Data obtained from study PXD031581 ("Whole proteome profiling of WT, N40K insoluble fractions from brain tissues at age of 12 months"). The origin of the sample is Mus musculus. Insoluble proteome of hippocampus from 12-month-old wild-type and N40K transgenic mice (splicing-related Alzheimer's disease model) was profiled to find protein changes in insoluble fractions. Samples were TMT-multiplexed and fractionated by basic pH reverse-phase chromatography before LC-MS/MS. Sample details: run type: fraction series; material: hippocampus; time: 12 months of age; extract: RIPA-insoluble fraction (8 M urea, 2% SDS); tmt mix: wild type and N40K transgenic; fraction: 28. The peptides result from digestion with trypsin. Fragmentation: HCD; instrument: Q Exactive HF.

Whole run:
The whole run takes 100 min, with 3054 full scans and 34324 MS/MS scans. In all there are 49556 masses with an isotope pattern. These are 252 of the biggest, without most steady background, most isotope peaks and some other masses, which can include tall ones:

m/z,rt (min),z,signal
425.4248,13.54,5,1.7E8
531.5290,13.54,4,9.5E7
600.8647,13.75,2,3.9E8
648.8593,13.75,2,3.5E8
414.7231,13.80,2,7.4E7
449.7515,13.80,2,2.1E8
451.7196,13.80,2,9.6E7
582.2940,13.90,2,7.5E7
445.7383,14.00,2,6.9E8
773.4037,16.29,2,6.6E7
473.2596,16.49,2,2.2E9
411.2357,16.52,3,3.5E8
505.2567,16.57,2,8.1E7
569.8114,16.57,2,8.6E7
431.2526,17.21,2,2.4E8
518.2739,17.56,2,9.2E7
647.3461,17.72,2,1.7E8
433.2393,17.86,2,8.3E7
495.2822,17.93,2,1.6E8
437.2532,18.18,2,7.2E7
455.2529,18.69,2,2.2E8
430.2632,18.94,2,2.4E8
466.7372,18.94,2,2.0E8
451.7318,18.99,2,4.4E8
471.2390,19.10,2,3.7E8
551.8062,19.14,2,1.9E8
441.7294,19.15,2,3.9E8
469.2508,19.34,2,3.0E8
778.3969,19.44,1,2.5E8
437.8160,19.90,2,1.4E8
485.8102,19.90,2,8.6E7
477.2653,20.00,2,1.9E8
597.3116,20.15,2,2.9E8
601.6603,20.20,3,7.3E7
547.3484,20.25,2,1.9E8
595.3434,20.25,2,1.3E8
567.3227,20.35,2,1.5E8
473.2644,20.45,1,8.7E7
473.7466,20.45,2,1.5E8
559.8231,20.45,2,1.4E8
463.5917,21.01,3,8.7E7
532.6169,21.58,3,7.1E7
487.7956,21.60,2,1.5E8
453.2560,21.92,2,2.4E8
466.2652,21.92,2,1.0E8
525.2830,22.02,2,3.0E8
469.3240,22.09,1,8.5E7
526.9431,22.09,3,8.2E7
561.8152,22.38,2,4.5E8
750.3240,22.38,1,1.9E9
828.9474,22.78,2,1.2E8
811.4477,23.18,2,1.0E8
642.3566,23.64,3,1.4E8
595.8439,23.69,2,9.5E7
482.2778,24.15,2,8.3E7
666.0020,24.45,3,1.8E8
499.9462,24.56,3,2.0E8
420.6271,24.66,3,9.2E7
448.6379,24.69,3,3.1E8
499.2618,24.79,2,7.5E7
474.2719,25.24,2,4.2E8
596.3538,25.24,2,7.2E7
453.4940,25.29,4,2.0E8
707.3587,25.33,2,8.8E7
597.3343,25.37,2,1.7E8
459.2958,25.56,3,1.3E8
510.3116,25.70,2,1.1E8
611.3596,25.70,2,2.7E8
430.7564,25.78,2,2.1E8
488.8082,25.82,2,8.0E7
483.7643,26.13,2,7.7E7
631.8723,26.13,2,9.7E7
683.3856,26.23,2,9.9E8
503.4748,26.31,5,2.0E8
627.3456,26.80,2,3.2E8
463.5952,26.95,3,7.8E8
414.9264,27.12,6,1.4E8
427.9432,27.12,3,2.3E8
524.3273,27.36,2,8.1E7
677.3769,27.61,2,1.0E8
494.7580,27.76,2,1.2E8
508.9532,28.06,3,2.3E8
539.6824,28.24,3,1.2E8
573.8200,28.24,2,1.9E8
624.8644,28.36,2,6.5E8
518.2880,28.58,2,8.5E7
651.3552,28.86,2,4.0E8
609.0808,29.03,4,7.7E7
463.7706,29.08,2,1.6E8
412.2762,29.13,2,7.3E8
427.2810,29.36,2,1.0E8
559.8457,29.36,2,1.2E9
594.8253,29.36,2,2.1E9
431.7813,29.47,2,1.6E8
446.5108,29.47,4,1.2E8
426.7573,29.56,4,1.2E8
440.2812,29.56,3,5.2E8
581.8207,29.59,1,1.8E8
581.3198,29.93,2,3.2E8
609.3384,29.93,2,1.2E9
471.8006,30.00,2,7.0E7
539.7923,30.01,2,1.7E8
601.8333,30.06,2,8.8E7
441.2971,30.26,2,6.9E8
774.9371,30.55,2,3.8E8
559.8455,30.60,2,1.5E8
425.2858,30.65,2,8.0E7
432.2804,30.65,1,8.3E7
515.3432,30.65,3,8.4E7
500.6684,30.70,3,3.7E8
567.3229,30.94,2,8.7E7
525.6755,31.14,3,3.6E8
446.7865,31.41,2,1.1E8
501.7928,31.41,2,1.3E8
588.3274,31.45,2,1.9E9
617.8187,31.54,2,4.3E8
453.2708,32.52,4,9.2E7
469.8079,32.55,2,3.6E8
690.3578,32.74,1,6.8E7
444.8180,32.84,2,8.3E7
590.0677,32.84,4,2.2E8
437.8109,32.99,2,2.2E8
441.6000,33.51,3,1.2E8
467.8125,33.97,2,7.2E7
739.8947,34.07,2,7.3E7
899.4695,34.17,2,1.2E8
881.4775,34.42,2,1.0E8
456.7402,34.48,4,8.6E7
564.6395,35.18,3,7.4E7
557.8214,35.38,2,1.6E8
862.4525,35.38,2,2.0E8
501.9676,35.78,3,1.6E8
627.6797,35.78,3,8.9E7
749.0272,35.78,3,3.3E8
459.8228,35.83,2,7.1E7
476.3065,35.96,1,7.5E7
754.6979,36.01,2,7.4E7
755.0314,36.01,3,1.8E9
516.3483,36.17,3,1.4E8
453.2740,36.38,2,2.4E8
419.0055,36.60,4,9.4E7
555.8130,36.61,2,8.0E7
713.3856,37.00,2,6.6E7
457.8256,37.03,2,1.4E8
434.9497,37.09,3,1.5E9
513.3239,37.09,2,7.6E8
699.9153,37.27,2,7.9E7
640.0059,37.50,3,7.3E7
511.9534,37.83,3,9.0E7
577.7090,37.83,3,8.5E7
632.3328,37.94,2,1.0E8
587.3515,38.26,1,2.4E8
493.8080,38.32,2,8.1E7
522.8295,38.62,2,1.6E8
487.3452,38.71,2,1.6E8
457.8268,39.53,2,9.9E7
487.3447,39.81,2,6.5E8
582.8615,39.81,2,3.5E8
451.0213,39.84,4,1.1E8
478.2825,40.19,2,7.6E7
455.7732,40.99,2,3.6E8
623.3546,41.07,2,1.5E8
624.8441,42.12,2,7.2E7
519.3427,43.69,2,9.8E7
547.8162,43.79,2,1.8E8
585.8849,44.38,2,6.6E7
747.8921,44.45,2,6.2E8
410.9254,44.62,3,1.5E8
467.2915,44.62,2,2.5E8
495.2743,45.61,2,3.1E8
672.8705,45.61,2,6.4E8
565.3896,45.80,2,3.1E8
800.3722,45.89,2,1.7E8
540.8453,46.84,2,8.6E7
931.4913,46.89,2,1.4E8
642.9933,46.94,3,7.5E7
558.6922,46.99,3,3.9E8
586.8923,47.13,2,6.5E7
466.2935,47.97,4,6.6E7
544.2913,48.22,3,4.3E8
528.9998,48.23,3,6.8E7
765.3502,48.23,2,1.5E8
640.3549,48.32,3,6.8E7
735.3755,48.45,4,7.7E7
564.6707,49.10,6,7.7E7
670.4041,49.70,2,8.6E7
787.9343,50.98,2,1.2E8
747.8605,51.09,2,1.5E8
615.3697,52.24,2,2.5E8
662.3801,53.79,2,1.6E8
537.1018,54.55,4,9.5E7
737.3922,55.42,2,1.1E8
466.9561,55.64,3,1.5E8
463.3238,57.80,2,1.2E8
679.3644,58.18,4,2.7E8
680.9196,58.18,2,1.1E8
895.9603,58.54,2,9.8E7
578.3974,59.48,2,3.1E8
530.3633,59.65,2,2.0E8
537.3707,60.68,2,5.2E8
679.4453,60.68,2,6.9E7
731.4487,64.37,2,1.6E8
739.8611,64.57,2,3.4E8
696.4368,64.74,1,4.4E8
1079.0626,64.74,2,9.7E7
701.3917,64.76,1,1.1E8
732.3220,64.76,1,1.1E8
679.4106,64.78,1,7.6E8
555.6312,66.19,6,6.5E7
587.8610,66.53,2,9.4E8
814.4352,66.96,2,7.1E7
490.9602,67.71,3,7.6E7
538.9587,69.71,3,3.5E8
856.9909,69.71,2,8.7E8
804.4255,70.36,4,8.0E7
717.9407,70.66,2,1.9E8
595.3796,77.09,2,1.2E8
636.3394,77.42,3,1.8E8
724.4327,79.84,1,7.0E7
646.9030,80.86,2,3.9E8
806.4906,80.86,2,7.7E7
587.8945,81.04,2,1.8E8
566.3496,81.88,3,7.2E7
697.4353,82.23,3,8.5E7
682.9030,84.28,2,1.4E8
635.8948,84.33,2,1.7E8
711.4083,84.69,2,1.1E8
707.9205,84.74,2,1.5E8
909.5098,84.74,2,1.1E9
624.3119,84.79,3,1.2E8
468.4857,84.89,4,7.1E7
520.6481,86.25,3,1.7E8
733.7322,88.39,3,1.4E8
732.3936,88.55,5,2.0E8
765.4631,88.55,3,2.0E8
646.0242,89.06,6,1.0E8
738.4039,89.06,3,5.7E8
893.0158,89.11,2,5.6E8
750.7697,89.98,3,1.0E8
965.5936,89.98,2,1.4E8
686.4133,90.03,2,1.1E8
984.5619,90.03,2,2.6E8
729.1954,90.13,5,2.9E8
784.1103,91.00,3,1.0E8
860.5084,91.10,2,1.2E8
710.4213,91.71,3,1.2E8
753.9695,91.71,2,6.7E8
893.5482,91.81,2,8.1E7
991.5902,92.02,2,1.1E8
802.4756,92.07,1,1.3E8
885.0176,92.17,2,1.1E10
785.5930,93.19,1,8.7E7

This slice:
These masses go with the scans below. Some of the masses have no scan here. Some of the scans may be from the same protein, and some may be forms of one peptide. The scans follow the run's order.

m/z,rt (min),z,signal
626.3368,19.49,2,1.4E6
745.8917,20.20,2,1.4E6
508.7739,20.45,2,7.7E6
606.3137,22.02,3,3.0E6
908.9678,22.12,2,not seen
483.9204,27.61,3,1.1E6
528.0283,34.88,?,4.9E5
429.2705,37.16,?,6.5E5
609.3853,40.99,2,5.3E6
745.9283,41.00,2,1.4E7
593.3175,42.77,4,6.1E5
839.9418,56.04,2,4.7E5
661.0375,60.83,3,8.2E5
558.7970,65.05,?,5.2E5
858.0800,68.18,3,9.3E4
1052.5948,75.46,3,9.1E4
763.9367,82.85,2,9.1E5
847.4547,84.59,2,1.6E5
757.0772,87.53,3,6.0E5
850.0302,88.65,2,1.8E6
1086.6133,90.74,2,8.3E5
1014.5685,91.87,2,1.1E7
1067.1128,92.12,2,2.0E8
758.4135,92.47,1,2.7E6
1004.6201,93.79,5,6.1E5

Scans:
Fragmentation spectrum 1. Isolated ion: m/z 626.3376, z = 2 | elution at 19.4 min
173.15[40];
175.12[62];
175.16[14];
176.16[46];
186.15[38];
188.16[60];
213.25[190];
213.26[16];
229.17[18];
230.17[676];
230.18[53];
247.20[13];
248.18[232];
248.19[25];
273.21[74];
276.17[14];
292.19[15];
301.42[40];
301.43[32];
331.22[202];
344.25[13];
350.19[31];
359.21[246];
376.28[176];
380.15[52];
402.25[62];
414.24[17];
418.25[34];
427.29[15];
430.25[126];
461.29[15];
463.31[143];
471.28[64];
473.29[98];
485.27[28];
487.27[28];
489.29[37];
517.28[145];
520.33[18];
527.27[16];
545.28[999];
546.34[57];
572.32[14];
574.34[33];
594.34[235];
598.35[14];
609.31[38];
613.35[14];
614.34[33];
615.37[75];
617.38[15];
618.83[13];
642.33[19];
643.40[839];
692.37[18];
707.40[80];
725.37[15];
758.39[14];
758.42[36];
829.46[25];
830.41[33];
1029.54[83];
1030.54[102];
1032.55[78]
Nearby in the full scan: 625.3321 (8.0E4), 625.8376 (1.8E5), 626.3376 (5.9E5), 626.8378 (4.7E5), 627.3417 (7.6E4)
Candidate: [+229.1629]-EADPM[+15.9949]SK[+229.1629] [very strong, 98%]
Peak identities:
- 376.28: y1
- 463.31: y2
- 707.40: y4
- 359.21: b1
- 430.25: b2
- 545.28: b3
- 642.33: b4
- 546.34: y3-CH4SO
- 643.40: y4-CH4SO
- 758.42: y5-CH4SO
- 829.46: y6-CH4SO
- 527.27: b3-H2O
- 725.37: b5-CH4SO
- 331.22: a1
- 402.25: a2
- 517.28: a3
- 614.34: a4
- 594.34: p-CH4SO++
- 230.17: intact tag

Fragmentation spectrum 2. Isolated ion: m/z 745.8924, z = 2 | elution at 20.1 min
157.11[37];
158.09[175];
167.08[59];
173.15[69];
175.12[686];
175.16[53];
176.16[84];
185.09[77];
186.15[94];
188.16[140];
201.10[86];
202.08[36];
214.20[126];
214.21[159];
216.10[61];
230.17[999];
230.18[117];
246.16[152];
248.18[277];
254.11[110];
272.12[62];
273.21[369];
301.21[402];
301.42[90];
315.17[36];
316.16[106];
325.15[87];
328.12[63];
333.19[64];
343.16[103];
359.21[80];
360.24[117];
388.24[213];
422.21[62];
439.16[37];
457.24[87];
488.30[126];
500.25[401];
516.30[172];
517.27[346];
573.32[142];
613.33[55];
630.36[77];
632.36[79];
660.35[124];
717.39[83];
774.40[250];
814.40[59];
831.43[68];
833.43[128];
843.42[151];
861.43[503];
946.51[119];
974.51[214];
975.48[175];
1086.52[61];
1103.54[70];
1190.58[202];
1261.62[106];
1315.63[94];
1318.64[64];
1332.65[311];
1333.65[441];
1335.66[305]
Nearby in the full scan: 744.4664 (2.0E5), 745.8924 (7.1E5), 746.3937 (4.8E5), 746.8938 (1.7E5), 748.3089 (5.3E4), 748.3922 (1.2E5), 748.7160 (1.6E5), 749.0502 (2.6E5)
Candidate: [+229.1629]-ASQGSNSLPSSAR [very strong, 99%]
Peak identities:
- 175.12: y1
- 246.16: y2
- 333.19: y3
- 517.27: y5
- 630.36: y6
- 717.39: y7
- 831.43: y8
- 975.48: y10
- 1103.54: y11
- 1190.58: y12
- 301.21: b1
- 388.24: b2
- 516.30: b3
- 573.32: b4
- 660.35: b5
- 774.40: b6
- 861.43: b7
- 974.51: b8
- 157.11: y1-H2O
- 158.09: y1-NH3
- 316.16: y3-NH3
- 500.25: y5-NH3
- 613.33: y6-NH3
- 814.40: y8-NH3
- 1086.52: y11-NH3
- 843.42: b7-H2O
- 273.21: a1
- 360.24: a2
- 488.30: a3
- 632.36: a5
- 833.43: a7
- 946.51: a8
- 167.08: internal-PS-H2O
- 185.09: internal-PS
- 202.08: internal-SN
- 216.10: internal-SQ
- 254.11: internal-PSS-H2O
- 272.12: internal-PSS
- 315.17: internal-NSL
- 343.16: internal-PSSA
- 230.17: intact tag

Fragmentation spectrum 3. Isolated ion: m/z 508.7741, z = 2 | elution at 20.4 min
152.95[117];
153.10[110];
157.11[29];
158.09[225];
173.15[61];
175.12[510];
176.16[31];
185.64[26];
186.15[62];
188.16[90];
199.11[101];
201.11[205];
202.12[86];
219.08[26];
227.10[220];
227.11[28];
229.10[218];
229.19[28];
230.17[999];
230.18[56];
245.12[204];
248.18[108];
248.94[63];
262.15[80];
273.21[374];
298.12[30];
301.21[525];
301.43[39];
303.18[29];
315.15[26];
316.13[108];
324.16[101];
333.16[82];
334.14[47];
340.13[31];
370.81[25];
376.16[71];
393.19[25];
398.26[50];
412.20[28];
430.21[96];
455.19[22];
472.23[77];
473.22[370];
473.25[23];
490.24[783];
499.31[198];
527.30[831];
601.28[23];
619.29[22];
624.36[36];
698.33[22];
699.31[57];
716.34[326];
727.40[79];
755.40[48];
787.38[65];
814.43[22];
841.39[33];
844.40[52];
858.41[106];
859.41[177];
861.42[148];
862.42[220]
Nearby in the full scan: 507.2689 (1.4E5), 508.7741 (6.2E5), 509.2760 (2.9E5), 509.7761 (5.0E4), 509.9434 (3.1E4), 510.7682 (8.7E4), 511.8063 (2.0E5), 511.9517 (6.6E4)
Candidate: [+229.1629]-APEPMSR [very strong, 99%]
Peak identities:
- 175.12: y1
- 262.15: y2
- 393.19: y3
- 490.24: y4
- 619.29: y5
- 716.34: y6
- 301.21: b1
- 398.26: b2
- 527.30: b3
- 624.36: b4
- 755.40: b5
- 157.11: y1-H2O
- 158.09: y1-NH3
- 245.12: y2-NH3
- 376.16: y3-NH3
- 472.23: y4-H2O
- 473.22: y4-NH3
- 601.28: y5-H2O
- 698.33: y6-H2O
- 699.31: y6-NH3
- 273.21: a1
- 499.31: a3
- 727.40: a5
- 199.11: internal-PE-CO
- 201.11: internal-PM-CO
- 219.08: internal-MS
- 227.10: internal-PE
- 229.10: internal-PM
- 298.12: internal-PMS-H2O
- 316.13: internal-PMS
- 324.16: internal-PEP
- 455.19: internal-PEPM
- 230.17: intact tag

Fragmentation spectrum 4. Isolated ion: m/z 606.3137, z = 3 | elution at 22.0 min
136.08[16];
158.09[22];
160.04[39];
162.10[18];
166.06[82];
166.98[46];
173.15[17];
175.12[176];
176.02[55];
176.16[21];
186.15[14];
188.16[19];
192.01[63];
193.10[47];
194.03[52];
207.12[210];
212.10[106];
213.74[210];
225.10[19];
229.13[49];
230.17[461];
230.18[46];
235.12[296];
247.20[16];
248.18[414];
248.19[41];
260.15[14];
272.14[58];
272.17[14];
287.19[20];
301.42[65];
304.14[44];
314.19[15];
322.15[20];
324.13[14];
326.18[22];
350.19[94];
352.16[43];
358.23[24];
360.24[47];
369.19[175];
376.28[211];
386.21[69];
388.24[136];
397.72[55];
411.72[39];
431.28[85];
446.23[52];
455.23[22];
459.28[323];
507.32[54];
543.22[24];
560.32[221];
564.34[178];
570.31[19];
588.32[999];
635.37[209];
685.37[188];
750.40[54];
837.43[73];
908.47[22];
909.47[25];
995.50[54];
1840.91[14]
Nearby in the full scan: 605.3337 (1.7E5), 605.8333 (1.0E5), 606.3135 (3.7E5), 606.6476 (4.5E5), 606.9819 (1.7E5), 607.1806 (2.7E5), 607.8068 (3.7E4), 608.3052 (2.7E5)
Candidate: [+229.1629]-GTAEPHSASDAGMK[+229.1629] [very strong, 99%]
Peak identities:
- 376.28: y1
- 507.32: y2
- 564.34: y3
- 635.37: y4
- 750.40: y5
- 837.43: y6
- 908.47: y7
- 995.50: y8
- 287.19: b1
- 388.24: b2
- 459.28: b3
- 588.32: b4
- 685.37: b5
- 411.72: b6++
- 455.23: b7++
- 570.31: b4-H2O
- 446.23: b7-H2O++
- 360.24: a2
- 431.28: a3
- 560.32: a4
- 207.12: internal-PH-CO
- 225.10: internal-HS
- 235.12: internal-PH
- 304.14: internal-PHS-H2O
- 322.15: internal-PHS
- 230.17: intact tag
- 909.47: y7 isotope

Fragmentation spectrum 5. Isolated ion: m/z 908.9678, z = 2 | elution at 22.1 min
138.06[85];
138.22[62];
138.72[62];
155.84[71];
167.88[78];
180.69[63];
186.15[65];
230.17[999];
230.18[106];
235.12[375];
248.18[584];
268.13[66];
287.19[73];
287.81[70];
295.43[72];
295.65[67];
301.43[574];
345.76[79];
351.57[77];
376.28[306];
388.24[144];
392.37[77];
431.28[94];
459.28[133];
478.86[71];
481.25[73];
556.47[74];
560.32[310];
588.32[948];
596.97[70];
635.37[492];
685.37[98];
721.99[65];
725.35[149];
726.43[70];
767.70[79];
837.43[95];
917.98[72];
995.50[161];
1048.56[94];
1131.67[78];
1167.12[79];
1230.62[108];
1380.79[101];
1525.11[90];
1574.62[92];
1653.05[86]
Same neutral mass as scan 4, in a different charge state and at about the same time. The peaks in common include scan 4's b2, b3, b4, b5, y1, y4, y6 and y8.
Candidate: [+229.1629]-GTAEPHSASDAGMK[+229.1629] [very strong, 99%]
Peak identities:
- 376.28: y1
- 635.37: y4
- 837.43: y6
- 995.50: y8
- 287.19: b1
- 388.24: b2
- 459.28: b3
- 588.32: b4
- 685.37: b5
- 431.28: a3
- 560.32: a4
- 230.17: intact tag

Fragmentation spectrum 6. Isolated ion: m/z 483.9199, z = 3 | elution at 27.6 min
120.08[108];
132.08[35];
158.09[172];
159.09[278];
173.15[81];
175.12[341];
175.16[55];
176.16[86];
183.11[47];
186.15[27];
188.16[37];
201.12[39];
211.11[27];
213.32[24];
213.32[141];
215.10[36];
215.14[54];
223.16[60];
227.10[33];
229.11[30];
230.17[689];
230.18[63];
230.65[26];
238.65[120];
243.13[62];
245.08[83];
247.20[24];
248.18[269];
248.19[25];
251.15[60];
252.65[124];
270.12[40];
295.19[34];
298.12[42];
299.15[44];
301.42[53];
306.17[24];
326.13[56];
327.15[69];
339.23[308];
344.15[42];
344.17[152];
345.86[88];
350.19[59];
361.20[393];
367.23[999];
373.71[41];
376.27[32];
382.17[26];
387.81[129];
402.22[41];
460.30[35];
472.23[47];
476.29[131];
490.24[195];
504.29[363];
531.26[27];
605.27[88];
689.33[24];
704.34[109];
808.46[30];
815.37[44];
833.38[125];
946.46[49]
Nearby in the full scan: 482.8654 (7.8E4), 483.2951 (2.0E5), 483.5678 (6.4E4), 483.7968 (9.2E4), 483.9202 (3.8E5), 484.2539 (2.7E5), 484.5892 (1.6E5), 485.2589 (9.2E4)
Candidate: [+229.1629]-HHLEVDEWR [very strong, 99%]
Peak identities:
- 175.12: y1
- 361.20: y2
- 490.24: y3
- 605.27: y4
- 704.34: y5
- 833.38: y6
- 946.46: y7
- 367.23: b1
- 504.29: b2
- 252.65: b2++
- 373.71: b4++
- 158.09: y1-NH3
- 344.17: y2-NH3
- 472.23: y3-H2O
- 815.37: y6-H2O
- 339.23: a1
- 476.29: a2
- 215.10: internal-VD
- 215.14: internal-LE-CO
- 223.16: internal-HL-CO
- 243.13: internal-LE
- 245.08: internal-DE
- 251.15: internal-HL
- 326.13: internal-EVD-H2O
- 344.15: internal-EVD
- 159.09: imm W
- 230.17: intact tag

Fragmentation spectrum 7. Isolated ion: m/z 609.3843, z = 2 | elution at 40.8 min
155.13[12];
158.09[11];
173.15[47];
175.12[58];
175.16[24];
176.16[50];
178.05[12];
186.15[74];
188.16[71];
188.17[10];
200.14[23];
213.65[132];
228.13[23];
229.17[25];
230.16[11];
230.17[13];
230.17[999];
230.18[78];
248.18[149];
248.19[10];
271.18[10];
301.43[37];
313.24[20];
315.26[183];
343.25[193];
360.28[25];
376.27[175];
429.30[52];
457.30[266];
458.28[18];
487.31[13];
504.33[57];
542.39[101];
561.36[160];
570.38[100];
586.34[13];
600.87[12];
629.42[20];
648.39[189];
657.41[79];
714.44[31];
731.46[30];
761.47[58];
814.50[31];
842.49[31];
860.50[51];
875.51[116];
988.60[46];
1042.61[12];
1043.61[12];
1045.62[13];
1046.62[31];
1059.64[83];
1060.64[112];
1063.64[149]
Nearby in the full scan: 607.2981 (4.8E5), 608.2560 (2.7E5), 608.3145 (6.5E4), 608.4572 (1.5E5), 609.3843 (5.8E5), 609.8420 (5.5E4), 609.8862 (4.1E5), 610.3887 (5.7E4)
Candidate: [+229.1629]-INLSGQK[+229.1629] [moderate, 70%] or [+229.1629]-LNLSGQK[+229.1629] [very weak, 30%]
Peak identities for the leading candidate:
- 376.27: y1
- 504.33: y2
- 561.36: y3
- 648.39: y4
- 761.47: y5
- 875.51: y6
- 343.25: b1
- 457.30: b2
- 570.38: b3
- 657.41: b4
- 714.44: b5
- 842.49: b6
- 487.31: y2-NH3
- 315.26: a1
- 429.30: a2
- 542.39: a3
- 629.42: a4
- 814.50: a6
- 600.87: p-NH3++
- 200.14: internal-NL-CO
- 228.13: internal-NL
- 230.17: intact tag

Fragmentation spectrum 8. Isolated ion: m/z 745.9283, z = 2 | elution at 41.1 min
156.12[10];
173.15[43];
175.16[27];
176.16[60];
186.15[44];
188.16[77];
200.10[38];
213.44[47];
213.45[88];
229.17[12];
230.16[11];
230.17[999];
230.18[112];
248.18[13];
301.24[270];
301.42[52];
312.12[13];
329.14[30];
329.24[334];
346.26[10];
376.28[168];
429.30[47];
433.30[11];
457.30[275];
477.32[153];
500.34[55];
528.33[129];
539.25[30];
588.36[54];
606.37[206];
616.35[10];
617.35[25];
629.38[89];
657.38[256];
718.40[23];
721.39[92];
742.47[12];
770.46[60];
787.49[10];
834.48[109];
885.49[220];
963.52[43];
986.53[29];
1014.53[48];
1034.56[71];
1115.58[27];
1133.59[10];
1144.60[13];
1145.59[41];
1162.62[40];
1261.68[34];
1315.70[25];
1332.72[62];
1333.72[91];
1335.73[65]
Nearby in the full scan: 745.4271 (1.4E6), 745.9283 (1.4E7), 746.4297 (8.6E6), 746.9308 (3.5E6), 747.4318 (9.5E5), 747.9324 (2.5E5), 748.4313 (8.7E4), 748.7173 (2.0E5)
Candidate: [+229.1629]-VQAELDETK[+229.1629] [very strong, 99%]
Peak identities:
- 376.28: y1
- 477.32: y2
- 606.37: y3
- 721.39: y4
- 834.48: y5
- 963.52: y6
- 1034.56: y7
- 1162.62: y8
- 329.24: b1
- 457.30: b2
- 528.33: b3
- 657.38: b4
- 770.46: b5
- 885.49: b6
- 1014.53: b7
- 1115.58: b8
- 588.36: y3-H2O
- 1144.60: y8-H2O
- 1145.59: y8-NH3
- 301.24: a1
- 429.30: a2
- 500.34: a3
- 629.38: a4
- 742.47: a5
- 986.53: a7
- 200.10: internal-QA
- 329.14: internal-QAE
- 230.17: intact tag

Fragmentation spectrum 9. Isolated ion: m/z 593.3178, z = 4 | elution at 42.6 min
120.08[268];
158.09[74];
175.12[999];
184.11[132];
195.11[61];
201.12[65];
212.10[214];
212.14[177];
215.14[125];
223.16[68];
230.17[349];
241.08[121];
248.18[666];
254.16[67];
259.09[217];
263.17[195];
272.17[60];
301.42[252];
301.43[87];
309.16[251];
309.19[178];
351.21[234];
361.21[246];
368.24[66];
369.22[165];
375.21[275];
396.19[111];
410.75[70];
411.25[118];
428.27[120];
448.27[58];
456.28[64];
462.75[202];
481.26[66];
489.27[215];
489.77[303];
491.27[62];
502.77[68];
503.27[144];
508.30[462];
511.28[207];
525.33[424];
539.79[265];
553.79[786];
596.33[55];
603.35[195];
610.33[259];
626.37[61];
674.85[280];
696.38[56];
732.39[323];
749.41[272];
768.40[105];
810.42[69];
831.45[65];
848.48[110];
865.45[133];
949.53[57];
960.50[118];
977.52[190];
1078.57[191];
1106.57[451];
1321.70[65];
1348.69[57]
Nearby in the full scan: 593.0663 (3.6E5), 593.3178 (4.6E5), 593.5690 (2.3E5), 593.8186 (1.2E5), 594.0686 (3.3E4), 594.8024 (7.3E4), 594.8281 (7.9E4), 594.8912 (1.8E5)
Candidate: [+229.1629]-RSFEVEEIEPPNSTPPRR as its M+1 isotope [very strong, 99%]
Peak identities:
- 175.12: y1
- 428.27: y3
- 525.33: y4
- 263.17: y4++
- 626.37: y5
- 462.75: y8++
- 511.28: y9++
- 749.41: b4
- 375.21: b4++
- 848.48: b5
- 977.52: b6
- 489.27: b6++
- 1106.57: b7
- 553.79: b7++
- 610.33: b8++
- 1348.69: b9
- 674.85: b9++
- 732.39: b17+++
- 158.09: y1-NH3
- 411.25: y3-NH3
- 508.30: y4-NH3
- 696.38: y6-NH3
- 810.42: y7-NH3
- 502.77: y9-NH3++
- 456.28: b2-NH3
- 603.35: b3-NH3
- 831.45: b5-NH3
- 960.50: b6-NH3
- 949.53: a6
- 1078.57: a7
- 184.11: internal-PN-CO
- 195.11: internal-PP
- 212.10: internal-PN
- 241.08: internal-EE-H2O
- 254.16: internal-PR
- 259.09: internal-EE
- 309.16: internal-PPN
- 351.21: internal-PPR
- 396.19: internal-PPNS
- 120.08: imm F
- 230.17: intact tag
- 489.77: b6++ isotope
- 503.27: y9-NH3++ isotope

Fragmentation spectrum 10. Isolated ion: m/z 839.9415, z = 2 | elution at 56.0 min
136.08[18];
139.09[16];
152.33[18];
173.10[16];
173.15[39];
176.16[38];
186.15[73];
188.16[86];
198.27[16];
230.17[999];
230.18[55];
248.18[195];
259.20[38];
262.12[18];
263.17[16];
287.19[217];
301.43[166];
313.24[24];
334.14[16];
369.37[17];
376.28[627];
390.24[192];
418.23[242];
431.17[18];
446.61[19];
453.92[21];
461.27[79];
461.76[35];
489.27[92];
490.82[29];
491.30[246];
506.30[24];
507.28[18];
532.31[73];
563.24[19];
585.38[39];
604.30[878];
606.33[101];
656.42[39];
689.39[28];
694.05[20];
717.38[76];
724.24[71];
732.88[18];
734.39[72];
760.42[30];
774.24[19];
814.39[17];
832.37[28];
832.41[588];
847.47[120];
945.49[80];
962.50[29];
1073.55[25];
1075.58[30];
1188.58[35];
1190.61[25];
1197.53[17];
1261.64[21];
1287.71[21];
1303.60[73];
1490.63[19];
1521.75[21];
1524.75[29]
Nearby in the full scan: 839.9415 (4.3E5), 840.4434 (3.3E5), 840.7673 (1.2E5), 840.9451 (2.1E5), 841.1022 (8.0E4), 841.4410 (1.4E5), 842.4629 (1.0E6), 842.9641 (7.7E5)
Candidate: [+229.1629]-GMADIDIQDDK[+229.1629] [very strong, 99%]
Peak identities:
- 376.28: y1
- 491.30: y2
- 606.33: y3
- 734.39: y4
- 847.47: y5
- 962.50: y6
- 1075.58: y7
- 1190.61: y8
- 1261.64: y9
- 287.19: b1
- 418.23: b2
- 489.27: b3
- 604.30: b4
- 717.38: b5
- 832.41: b6
- 945.49: b7
- 1073.55: b8
- 1188.58: b9
- 1303.60: b10
- 814.39: b6-H2O
- 259.20: a1
- 390.24: a2
- 461.27: a3
- 689.39: a5
- 230.17: intact tag

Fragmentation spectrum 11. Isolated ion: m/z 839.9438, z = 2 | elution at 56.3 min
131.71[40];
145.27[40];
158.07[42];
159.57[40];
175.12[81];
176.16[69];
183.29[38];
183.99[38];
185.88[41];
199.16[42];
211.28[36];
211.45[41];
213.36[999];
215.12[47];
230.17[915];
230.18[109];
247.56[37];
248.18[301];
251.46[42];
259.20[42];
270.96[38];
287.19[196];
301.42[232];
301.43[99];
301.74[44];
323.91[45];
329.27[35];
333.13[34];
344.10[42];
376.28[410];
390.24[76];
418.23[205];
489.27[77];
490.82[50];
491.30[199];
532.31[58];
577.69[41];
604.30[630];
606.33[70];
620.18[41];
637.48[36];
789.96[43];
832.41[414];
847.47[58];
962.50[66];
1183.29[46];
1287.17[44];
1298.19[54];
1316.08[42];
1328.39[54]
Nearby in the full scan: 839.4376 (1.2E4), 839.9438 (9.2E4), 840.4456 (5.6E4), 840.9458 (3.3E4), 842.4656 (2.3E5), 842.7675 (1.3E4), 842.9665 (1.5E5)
Same precursor as scan 10 and at about the same time. Recurring here: that scan's b3, b4, b6, y1, y2, y3, y5 and y6.
Candidate: [+229.1629]-GMADIDIQDDK[+229.1629] [very strong, 99%]
Peak identities:
- 376.28: y1
- 491.30: y2
- 606.33: y3
- 847.47: y5
- 962.50: y6
- 287.19: b1
- 418.23: b2
- 489.27: b3
- 604.30: b4
- 832.41: b6
- 259.20: a1
- 390.24: a2
- 230.17: intact tag

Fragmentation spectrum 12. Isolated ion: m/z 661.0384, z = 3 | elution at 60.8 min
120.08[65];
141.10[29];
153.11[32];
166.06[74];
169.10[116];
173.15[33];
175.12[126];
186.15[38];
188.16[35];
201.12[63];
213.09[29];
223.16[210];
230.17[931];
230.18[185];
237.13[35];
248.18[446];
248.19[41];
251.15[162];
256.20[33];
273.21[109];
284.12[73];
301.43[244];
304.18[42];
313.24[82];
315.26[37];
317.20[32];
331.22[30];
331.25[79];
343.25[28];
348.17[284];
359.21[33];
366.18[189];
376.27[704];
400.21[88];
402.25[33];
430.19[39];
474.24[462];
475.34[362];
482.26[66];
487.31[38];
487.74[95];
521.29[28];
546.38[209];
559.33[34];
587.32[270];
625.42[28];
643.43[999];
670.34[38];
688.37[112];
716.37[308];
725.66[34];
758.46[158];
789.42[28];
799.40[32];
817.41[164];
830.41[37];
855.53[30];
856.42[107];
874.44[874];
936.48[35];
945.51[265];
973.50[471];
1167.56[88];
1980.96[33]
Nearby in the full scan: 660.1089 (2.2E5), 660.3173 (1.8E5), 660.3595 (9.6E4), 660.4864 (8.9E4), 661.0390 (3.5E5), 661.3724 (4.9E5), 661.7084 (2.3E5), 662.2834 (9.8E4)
Candidate: [+229.1629]-EDLETGVHLDPAVK[+229.1629] [very strong, 99%]
Peak identities:
- 376.27: y1
- 475.34: y2
- 546.38: y3
- 643.43: y4
- 758.46: y5
- 359.21: b1
- 474.24: b2
- 587.32: b3
- 716.37: b4
- 817.41: b5
- 874.44: b6
- 973.50: b7
- 625.42: y4-H2O
- 799.40: b5-H2O
- 856.42: b6-H2O
- 331.22: a1
- 559.33: a3
- 688.37: a4
- 789.42: a5
- 945.51: a7
- 141.10: internal-PA-CO
- 169.10: internal-PA
- 213.09: internal-DP
- 223.16: internal-HL-CO
- 237.13: internal-VH
- 251.15: internal-HL
- 284.12: internal-DPA
- 366.18: internal-HLD
- 230.17: intact tag

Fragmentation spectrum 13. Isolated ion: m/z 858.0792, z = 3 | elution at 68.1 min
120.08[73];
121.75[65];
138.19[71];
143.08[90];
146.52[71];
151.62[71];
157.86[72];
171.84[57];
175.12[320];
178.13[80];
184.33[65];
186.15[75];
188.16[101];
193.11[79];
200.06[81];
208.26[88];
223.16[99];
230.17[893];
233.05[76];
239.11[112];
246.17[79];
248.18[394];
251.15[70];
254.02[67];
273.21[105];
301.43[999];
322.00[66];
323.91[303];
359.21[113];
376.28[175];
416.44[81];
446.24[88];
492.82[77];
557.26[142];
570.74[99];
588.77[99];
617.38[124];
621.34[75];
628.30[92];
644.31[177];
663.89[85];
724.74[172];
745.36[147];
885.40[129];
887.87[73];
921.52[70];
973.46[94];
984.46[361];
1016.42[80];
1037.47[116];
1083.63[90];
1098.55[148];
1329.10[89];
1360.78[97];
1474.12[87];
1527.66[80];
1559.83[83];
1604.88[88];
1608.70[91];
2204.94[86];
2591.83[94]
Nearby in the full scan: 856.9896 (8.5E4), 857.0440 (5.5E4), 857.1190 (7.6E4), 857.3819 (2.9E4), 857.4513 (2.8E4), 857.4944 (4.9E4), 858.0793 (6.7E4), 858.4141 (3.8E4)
Candidate: [+229.1629]-ESM[+15.9949]DTIDQATHLVEQAHNMR as its M+1 isotope [strong, 90%]
Peak identities:
- 175.12: y1
- 557.26: y4
- 628.30: y5
- 885.40: y7
- 984.46: y8
- 359.21: b1
- 446.24: b2
- 1037.47: b7
- 644.31: b4-CH4SO
- 745.36: b5-CH4SO
- 973.46: b7-CH4SO
- 230.17: intact tag

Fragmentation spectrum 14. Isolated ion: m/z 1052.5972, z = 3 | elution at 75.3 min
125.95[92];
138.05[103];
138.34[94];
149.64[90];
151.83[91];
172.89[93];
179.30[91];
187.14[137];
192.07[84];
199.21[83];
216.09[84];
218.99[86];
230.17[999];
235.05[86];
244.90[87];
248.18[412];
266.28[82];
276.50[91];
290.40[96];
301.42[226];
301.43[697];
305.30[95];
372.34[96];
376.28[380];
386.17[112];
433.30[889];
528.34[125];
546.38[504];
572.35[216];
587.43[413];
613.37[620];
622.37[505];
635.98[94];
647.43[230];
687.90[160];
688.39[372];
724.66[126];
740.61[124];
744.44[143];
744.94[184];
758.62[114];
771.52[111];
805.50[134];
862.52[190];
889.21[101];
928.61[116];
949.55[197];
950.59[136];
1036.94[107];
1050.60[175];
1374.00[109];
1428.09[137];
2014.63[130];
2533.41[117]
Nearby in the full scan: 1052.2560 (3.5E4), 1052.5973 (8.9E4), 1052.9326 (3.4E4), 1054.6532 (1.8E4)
Candidate: none found

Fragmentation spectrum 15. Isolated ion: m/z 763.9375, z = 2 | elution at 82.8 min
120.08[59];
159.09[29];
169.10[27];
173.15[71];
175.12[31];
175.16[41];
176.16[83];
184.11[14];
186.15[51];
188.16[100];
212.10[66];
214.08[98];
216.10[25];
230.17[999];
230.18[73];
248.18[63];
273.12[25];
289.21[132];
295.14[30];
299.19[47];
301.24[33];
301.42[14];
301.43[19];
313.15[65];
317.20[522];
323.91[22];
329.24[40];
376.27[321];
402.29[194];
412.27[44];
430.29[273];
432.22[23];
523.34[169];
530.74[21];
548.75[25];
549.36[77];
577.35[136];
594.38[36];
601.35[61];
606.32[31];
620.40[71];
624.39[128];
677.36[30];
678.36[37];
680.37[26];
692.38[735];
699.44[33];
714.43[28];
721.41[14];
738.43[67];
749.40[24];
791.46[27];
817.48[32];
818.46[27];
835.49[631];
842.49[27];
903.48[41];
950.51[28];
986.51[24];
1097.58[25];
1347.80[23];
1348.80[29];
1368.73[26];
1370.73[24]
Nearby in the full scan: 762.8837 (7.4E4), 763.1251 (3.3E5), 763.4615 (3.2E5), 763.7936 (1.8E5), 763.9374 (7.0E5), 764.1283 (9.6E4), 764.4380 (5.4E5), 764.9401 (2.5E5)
Candidate: [+229.1629]-SIFDPNTFK[+229.1629] [very strong, 99%]
Peak identities:
- 376.27: y1
- 523.34: y2
- 624.39: y3
- 738.43: y4
- 835.49: y5
- 950.51: y6
- 1097.58: y7
- 317.20: b1
- 430.29: b2
- 577.35: b3
- 692.38: b4
- 903.48: b6
- 721.41: y4-NH3
- 817.48: y5-H2O
- 818.46: y5-NH3
- 412.27: b2-H2O
- 986.51: b7-H2O
- 289.21: a1
- 402.29: a2
- 549.36: a3
- 184.11: internal-PN-CO
- 212.10: internal-PN
- 216.10: internal-NT
- 295.14: internal-PNT-H2O
- 313.15: internal-PNT
- 120.08: imm F
- 230.17: intact tag

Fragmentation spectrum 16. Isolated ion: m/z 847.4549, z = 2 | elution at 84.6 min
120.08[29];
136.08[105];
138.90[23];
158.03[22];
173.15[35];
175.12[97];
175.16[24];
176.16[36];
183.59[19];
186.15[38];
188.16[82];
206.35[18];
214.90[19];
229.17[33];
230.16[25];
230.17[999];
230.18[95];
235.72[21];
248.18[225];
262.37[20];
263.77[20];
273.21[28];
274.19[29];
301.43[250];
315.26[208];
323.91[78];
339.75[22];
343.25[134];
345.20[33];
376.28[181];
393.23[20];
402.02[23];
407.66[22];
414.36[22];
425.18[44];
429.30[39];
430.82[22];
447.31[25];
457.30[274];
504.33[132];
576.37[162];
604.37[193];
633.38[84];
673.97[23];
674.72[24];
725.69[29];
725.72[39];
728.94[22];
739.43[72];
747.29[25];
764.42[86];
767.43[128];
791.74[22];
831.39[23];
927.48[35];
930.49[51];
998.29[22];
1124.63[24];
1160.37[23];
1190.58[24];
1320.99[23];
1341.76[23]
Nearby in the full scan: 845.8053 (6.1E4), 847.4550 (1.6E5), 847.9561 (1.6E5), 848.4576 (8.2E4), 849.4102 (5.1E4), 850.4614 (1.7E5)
Candidate: [+229.1629]-INFYYMEGAK[+229.1629] [very strong, 99%]
Peak identities:
- 376.28: y1
- 447.31: y2
- 504.33: y3
- 633.38: y4
- 764.42: y5
- 927.48: y6
- 343.25: b1
- 457.30: b2
- 604.37: b3
- 767.43: b4
- 930.49: b5
- 1190.58: b7
- 315.26: a1
- 429.30: a2
- 576.37: a3
- 739.43: a4
- 425.18: internal-NFY
- 120.08: imm F
- 136.08: imm Y
- 230.17: intact tag

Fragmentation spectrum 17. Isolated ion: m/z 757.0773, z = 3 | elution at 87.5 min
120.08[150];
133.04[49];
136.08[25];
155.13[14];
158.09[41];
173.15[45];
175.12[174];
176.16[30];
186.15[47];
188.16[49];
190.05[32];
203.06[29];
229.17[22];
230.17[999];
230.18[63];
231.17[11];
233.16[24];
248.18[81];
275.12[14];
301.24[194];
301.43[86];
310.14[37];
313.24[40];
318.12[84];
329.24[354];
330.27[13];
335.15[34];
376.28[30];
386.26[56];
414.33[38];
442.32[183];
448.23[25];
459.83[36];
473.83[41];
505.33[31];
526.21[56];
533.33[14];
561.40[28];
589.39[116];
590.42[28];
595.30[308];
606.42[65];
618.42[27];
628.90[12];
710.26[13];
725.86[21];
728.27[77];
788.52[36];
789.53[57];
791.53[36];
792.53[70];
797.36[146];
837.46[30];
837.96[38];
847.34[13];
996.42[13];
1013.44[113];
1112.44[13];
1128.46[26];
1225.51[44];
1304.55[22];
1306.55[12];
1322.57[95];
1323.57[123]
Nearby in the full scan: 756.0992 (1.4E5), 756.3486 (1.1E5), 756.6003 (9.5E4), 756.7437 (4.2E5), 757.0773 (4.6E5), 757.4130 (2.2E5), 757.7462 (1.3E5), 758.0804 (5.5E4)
Candidate: [+229.1629]-VIFK[+229.1629]PPDTDSDFLC[+57.0215]R as its M+1 isotope [very strong, 99%]
Peak identities:
- 175.12: y1
- 335.15: y2
- 448.23: y3
- 595.30: y4
- 797.36: y6
- 1013.44: y8
- 1128.46: y9
- 1225.51: y10
- 1322.57: y11
- 329.24: b1
- 442.32: b2
- 589.39: b3
- 473.83: b4++
- 837.46: b11++
- 158.09: y1-NH3
- 318.12: y2-NH3
- 1304.55: y11-H2O
- 301.24: a1
- 414.33: a2
- 561.40: a3
- 310.14: internal-PPD
- 505.33: internal-FK[+229.1629]
- 526.21: internal-PPDTD
- 618.42: internal-IFK[+229.1629]
- 120.08: imm F
- 133.04: imm C(cam)
- 230.17: intact tag
- 837.96: b11++ isotope
- 1323.57: y11 isotope

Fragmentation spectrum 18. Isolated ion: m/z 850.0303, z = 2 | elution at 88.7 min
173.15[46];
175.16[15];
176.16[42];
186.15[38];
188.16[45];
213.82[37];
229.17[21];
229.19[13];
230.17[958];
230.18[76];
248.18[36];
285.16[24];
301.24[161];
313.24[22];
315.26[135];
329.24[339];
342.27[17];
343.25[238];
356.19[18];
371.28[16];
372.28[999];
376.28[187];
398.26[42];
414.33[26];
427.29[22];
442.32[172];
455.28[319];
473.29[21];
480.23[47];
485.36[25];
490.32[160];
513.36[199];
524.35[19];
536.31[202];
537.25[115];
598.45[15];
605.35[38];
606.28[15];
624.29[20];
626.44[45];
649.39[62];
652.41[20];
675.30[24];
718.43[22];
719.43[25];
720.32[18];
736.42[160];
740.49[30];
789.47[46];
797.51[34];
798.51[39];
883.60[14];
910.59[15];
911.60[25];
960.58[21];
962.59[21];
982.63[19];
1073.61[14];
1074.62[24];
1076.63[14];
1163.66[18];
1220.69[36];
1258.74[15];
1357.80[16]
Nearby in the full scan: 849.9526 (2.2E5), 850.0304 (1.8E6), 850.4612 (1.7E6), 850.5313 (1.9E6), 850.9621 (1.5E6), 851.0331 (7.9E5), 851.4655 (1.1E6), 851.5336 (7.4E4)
Candidate: [+229.1629]-IVAINGIALDNK[+229.1629] [very strong, 99%]
Peak identities:
- 376.28: y1
- 490.32: y2
- 605.35: y3
- 718.43: y4
- 789.47: y5
- 1073.61: y8
- 343.25: b1
- 442.32: b2
- 513.36: b3
- 626.44: b4
- 740.49: b5
- 797.51: b6
- 910.59: b7
- 473.29: y2-NH3
- 315.26: a1
- 414.33: a2
- 485.36: a3
- 598.45: a4
- 285.16: internal-ING
- 356.19: internal-AING
- 230.17: intact tag

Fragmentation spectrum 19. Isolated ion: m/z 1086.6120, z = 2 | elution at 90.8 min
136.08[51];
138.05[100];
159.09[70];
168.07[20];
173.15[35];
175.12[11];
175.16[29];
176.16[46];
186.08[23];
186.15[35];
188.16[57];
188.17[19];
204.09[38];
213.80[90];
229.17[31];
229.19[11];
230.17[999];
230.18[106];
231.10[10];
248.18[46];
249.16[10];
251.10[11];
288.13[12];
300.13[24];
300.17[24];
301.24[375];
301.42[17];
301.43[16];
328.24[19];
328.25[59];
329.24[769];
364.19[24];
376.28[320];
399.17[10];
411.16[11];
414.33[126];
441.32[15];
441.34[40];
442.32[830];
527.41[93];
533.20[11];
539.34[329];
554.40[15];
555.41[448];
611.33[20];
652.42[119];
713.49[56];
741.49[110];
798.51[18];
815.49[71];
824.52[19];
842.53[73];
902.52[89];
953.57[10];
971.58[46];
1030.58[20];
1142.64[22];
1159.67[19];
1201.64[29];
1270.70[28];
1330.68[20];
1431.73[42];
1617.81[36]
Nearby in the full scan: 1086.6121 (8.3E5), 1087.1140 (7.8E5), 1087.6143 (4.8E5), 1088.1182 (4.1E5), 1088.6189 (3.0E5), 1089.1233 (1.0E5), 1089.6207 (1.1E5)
Candidate: [+229.1629]-VIIWTENGQSYIYK[+229.1629] [very strong, 99%]
Peak identities:
- 376.28: y1
- 539.34: y2
- 652.42: y3
- 815.49: y4
- 902.52: y5
- 1030.58: y6
- 1201.64: y8
- 1330.68: y9
- 1431.73: y10
- 1617.81: y11
- 329.24: b1
- 442.32: b2
- 555.41: b3
- 741.49: b4
- 842.53: b5
- 971.58: b6
- 1142.64: b8
- 1270.70: b9
- 824.52: b5-H2O
- 953.57: b6-H2O
- 301.24: a1
- 414.33: a2
- 527.41: a3
- 713.49: a4
- 231.10: internal-TE
- 251.10: internal-SY
- 288.13: internal-WT
- 300.13: internal-NGQ
- 300.17: internal-IW
- 364.19: internal-SYI
- 136.08: imm Y
- 159.09: imm W
- 230.17: intact tag

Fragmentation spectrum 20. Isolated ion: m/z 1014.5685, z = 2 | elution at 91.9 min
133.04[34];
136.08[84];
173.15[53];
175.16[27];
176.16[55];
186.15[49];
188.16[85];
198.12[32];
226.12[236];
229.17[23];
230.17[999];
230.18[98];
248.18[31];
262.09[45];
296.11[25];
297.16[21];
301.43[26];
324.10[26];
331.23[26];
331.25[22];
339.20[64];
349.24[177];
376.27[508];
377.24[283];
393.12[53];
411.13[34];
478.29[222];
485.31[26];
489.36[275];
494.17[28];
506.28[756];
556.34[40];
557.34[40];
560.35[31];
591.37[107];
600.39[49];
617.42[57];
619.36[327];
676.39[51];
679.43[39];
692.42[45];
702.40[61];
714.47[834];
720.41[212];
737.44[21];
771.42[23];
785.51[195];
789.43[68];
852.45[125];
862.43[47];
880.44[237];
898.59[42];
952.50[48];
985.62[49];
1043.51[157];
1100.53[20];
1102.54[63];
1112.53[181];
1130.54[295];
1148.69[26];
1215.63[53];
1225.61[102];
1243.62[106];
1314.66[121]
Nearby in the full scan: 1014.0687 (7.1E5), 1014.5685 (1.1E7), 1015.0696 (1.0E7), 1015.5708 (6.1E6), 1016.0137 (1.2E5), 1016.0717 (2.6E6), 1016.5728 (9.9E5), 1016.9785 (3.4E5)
Candidate: [+229.1629]-FELTC[+57.0215]YSLAPQIK[+229.1629] [very strong, 99%]
Peak identities:
- 376.27: y1
- 489.36: y2
- 617.42: y3
- 714.47: y4
- 785.51: y5
- 898.59: y6
- 985.62: y7
- 1148.69: y8
- 377.24: b1
- 506.28: b2
- 619.36: b3
- 720.41: b4
- 880.44: b5
- 1043.51: b6
- 1130.54: b7
- 1243.62: b8
- 1314.66: b9
- 600.39: y3-NH3
- 702.40: b4-H2O
- 862.43: b5-H2O
- 1112.53: b7-H2O
- 1225.61: b8-H2O
- 349.24: a1
- 478.29: a2
- 591.37: a3
- 692.42: a4
- 852.45: a5
- 1102.54: a7
- 1215.63: a8
- 198.12: internal-PQ-CO
- 226.12: internal-PQ
- 262.09: internal-TC[+57.0215]
- 296.11: internal-C[+57.0215]Y-CO
- 297.16: internal-APQ
- 324.10: internal-C[+57.0215]Y
- 339.20: internal-PQI
- 393.12: internal-C[+57.0215]YS-H2O
- 411.13: internal-C[+57.0215]YS
- 133.04: imm C(cam)
- 136.08: imm Y
- 230.17: intact tag

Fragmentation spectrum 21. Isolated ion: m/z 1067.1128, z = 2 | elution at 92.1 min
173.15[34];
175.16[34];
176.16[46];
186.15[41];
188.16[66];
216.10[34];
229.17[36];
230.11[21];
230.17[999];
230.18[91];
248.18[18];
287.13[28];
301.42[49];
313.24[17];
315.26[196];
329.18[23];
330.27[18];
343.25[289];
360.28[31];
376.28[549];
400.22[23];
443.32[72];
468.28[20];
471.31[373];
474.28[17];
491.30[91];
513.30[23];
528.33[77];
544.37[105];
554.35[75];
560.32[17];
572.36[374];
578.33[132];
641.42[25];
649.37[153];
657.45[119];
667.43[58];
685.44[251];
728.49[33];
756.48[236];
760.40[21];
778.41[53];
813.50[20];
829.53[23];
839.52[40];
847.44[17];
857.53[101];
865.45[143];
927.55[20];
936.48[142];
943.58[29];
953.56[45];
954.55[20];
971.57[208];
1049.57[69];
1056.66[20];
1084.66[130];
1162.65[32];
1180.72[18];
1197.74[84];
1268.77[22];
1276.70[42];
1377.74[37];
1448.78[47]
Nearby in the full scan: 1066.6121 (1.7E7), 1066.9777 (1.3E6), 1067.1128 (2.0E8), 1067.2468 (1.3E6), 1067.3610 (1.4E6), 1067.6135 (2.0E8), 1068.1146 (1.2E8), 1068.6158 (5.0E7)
Candidate: [+229.1629]-LQTLATNLLASEASDK[+229.1629] [very strong, 99%]
Peak identities:
- 376.28: y1
- 491.30: y2
- 578.33: y3
- 649.37: y4
- 778.41: y5
- 865.45: y6
- 936.48: y7
- 1049.57: y8
- 1162.65: y9
- 1276.70: y10
- 1377.74: y11
- 1448.78: y12
- 343.25: b1
- 471.31: b2
- 572.36: b3
- 685.44: b4
- 756.48: b5
- 857.53: b6
- 971.57: b7
- 1084.66: b8
- 1197.74: b9
- 1268.77: b10
- 474.28: y2-NH3
- 560.32: y3-H2O
- 760.40: y5-H2O
- 847.44: y6-H2O
- 554.35: b3-H2O
- 667.43: b4-H2O
- 839.52: b6-H2O
- 953.56: b7-H2O
- 954.55: b7-NH3
- 1180.72: b9-NH3
- 315.26: a1
- 443.32: a2
- 544.37: a3
- 657.45: a4
- 728.49: a5
- 829.53: a6
- 943.58: a7
- 1056.66: a8
- 216.10: internal-TN
- 230.11: internal-QT
- 287.13: internal-ATN
- 329.18: internal-TNL
- 400.22: internal-LATN
- 230.17: intact tag

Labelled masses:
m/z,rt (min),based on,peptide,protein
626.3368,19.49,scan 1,[+229.1629]-EADPM[+15.9949]SK[+229.1629],Ykt6
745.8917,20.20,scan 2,[+229.1629]-ASQGSNSLPSSAR,Dlg5
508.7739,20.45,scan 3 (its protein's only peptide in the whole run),[+229.1629]-APEPMSR,Septin9 (rests on one peptide)
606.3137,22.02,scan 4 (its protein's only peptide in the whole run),[+229.1629]-GTAEPHSASDAGMK[+229.1629],Abhd12 (rests on one peptide)
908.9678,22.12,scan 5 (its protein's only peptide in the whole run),[+229.1629]-GTAEPHSASDAGMK[+229.1629],Abhd12 (rests on one peptide)
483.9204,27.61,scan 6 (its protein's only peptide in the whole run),[+229.1629]-HHLEVDEWR,Rusf1 (rests on one peptide)
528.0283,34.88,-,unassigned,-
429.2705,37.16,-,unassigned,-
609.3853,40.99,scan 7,[+229.1629]-INLSGQK[+229.1629] (I or L uncertain),Dlg5 (or a close relative)
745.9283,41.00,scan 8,[+229.1629]-VQAELDETK[+229.1629],Ykt6
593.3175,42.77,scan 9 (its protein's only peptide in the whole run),[+229.1629]-RSFEVEEIEPPNSTPPRR as its M+1 isotope,Septin9 (rests on one peptide)
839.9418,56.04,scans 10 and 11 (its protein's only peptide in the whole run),[+229.1629]-GMADIDIQDDK[+229.1629],Arhgap21 (rests on one peptide)
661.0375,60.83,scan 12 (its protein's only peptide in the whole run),[+229.1629]-EDLETGVHLDPAVK[+229.1629],Cdc40 (rests on one peptide)
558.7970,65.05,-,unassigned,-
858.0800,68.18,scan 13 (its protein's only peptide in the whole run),[+229.1629]-ESM[+15.9949]DTIDQATHLVEQAHNMR as its M+1 isotope,Lama4 (rests on one peptide)
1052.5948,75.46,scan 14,unassigned,-
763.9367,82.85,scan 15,[+229.1629]-SIFDPNTFK[+229.1629],Dlg5
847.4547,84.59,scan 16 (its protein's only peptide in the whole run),[+229.1629]-INFYYMEGAK[+229.1629],Scn7a (rests on one peptide)
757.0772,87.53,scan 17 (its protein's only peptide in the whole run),[+229.1629]-VIFK[+229.1629]PPDTDSDFLC[+57.0215]R as its M+1 isotope,Moap1 (rests on one peptide)
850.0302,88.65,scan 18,[+229.1629]-IVAINGIALDNK[+229.1629],Dlg5
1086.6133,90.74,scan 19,[+229.1629]-VIIWTENGQSYIYK[+229.1629],Wdr7
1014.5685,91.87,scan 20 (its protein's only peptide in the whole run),[+229.1629]-FELTC[+57.0215]YSLAPQIK[+229.1629],Ass1 (rests on one peptide)
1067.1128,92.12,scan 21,[+229.1629]-LQTLATNLLASEASDK[+229.1629],Wdr7
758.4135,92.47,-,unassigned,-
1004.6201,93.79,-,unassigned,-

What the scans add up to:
- Scans 1 and 8: 2 peptides of Synaptobrevin homolog YKT6 (Ykt6, Q9CQW1). These scans cover residues 135-150 of its 198 residues.
- Scans 2, 7, 15 and 18: 4 peptides of Disks large homolog 5 (Dlg5, E9Q9R9). These scans cover residues 722-728, 761-772, 972-980 and 1248-1260 of its 1921 residues. 1 of the peptides could also come from a close relative.
- Scans 3 and 9: 2 peptides of Septin-9 (Septin9, Q80UG5). These scans cover residues 29-46 and 100-106 of its 583 residues.
- Scans 19 and 21: 2 peptides of WD repeat-containing protein 7 (Wdr7, Q920I9). These scans cover residues 271-284 and 648-663 of its 1489 residues.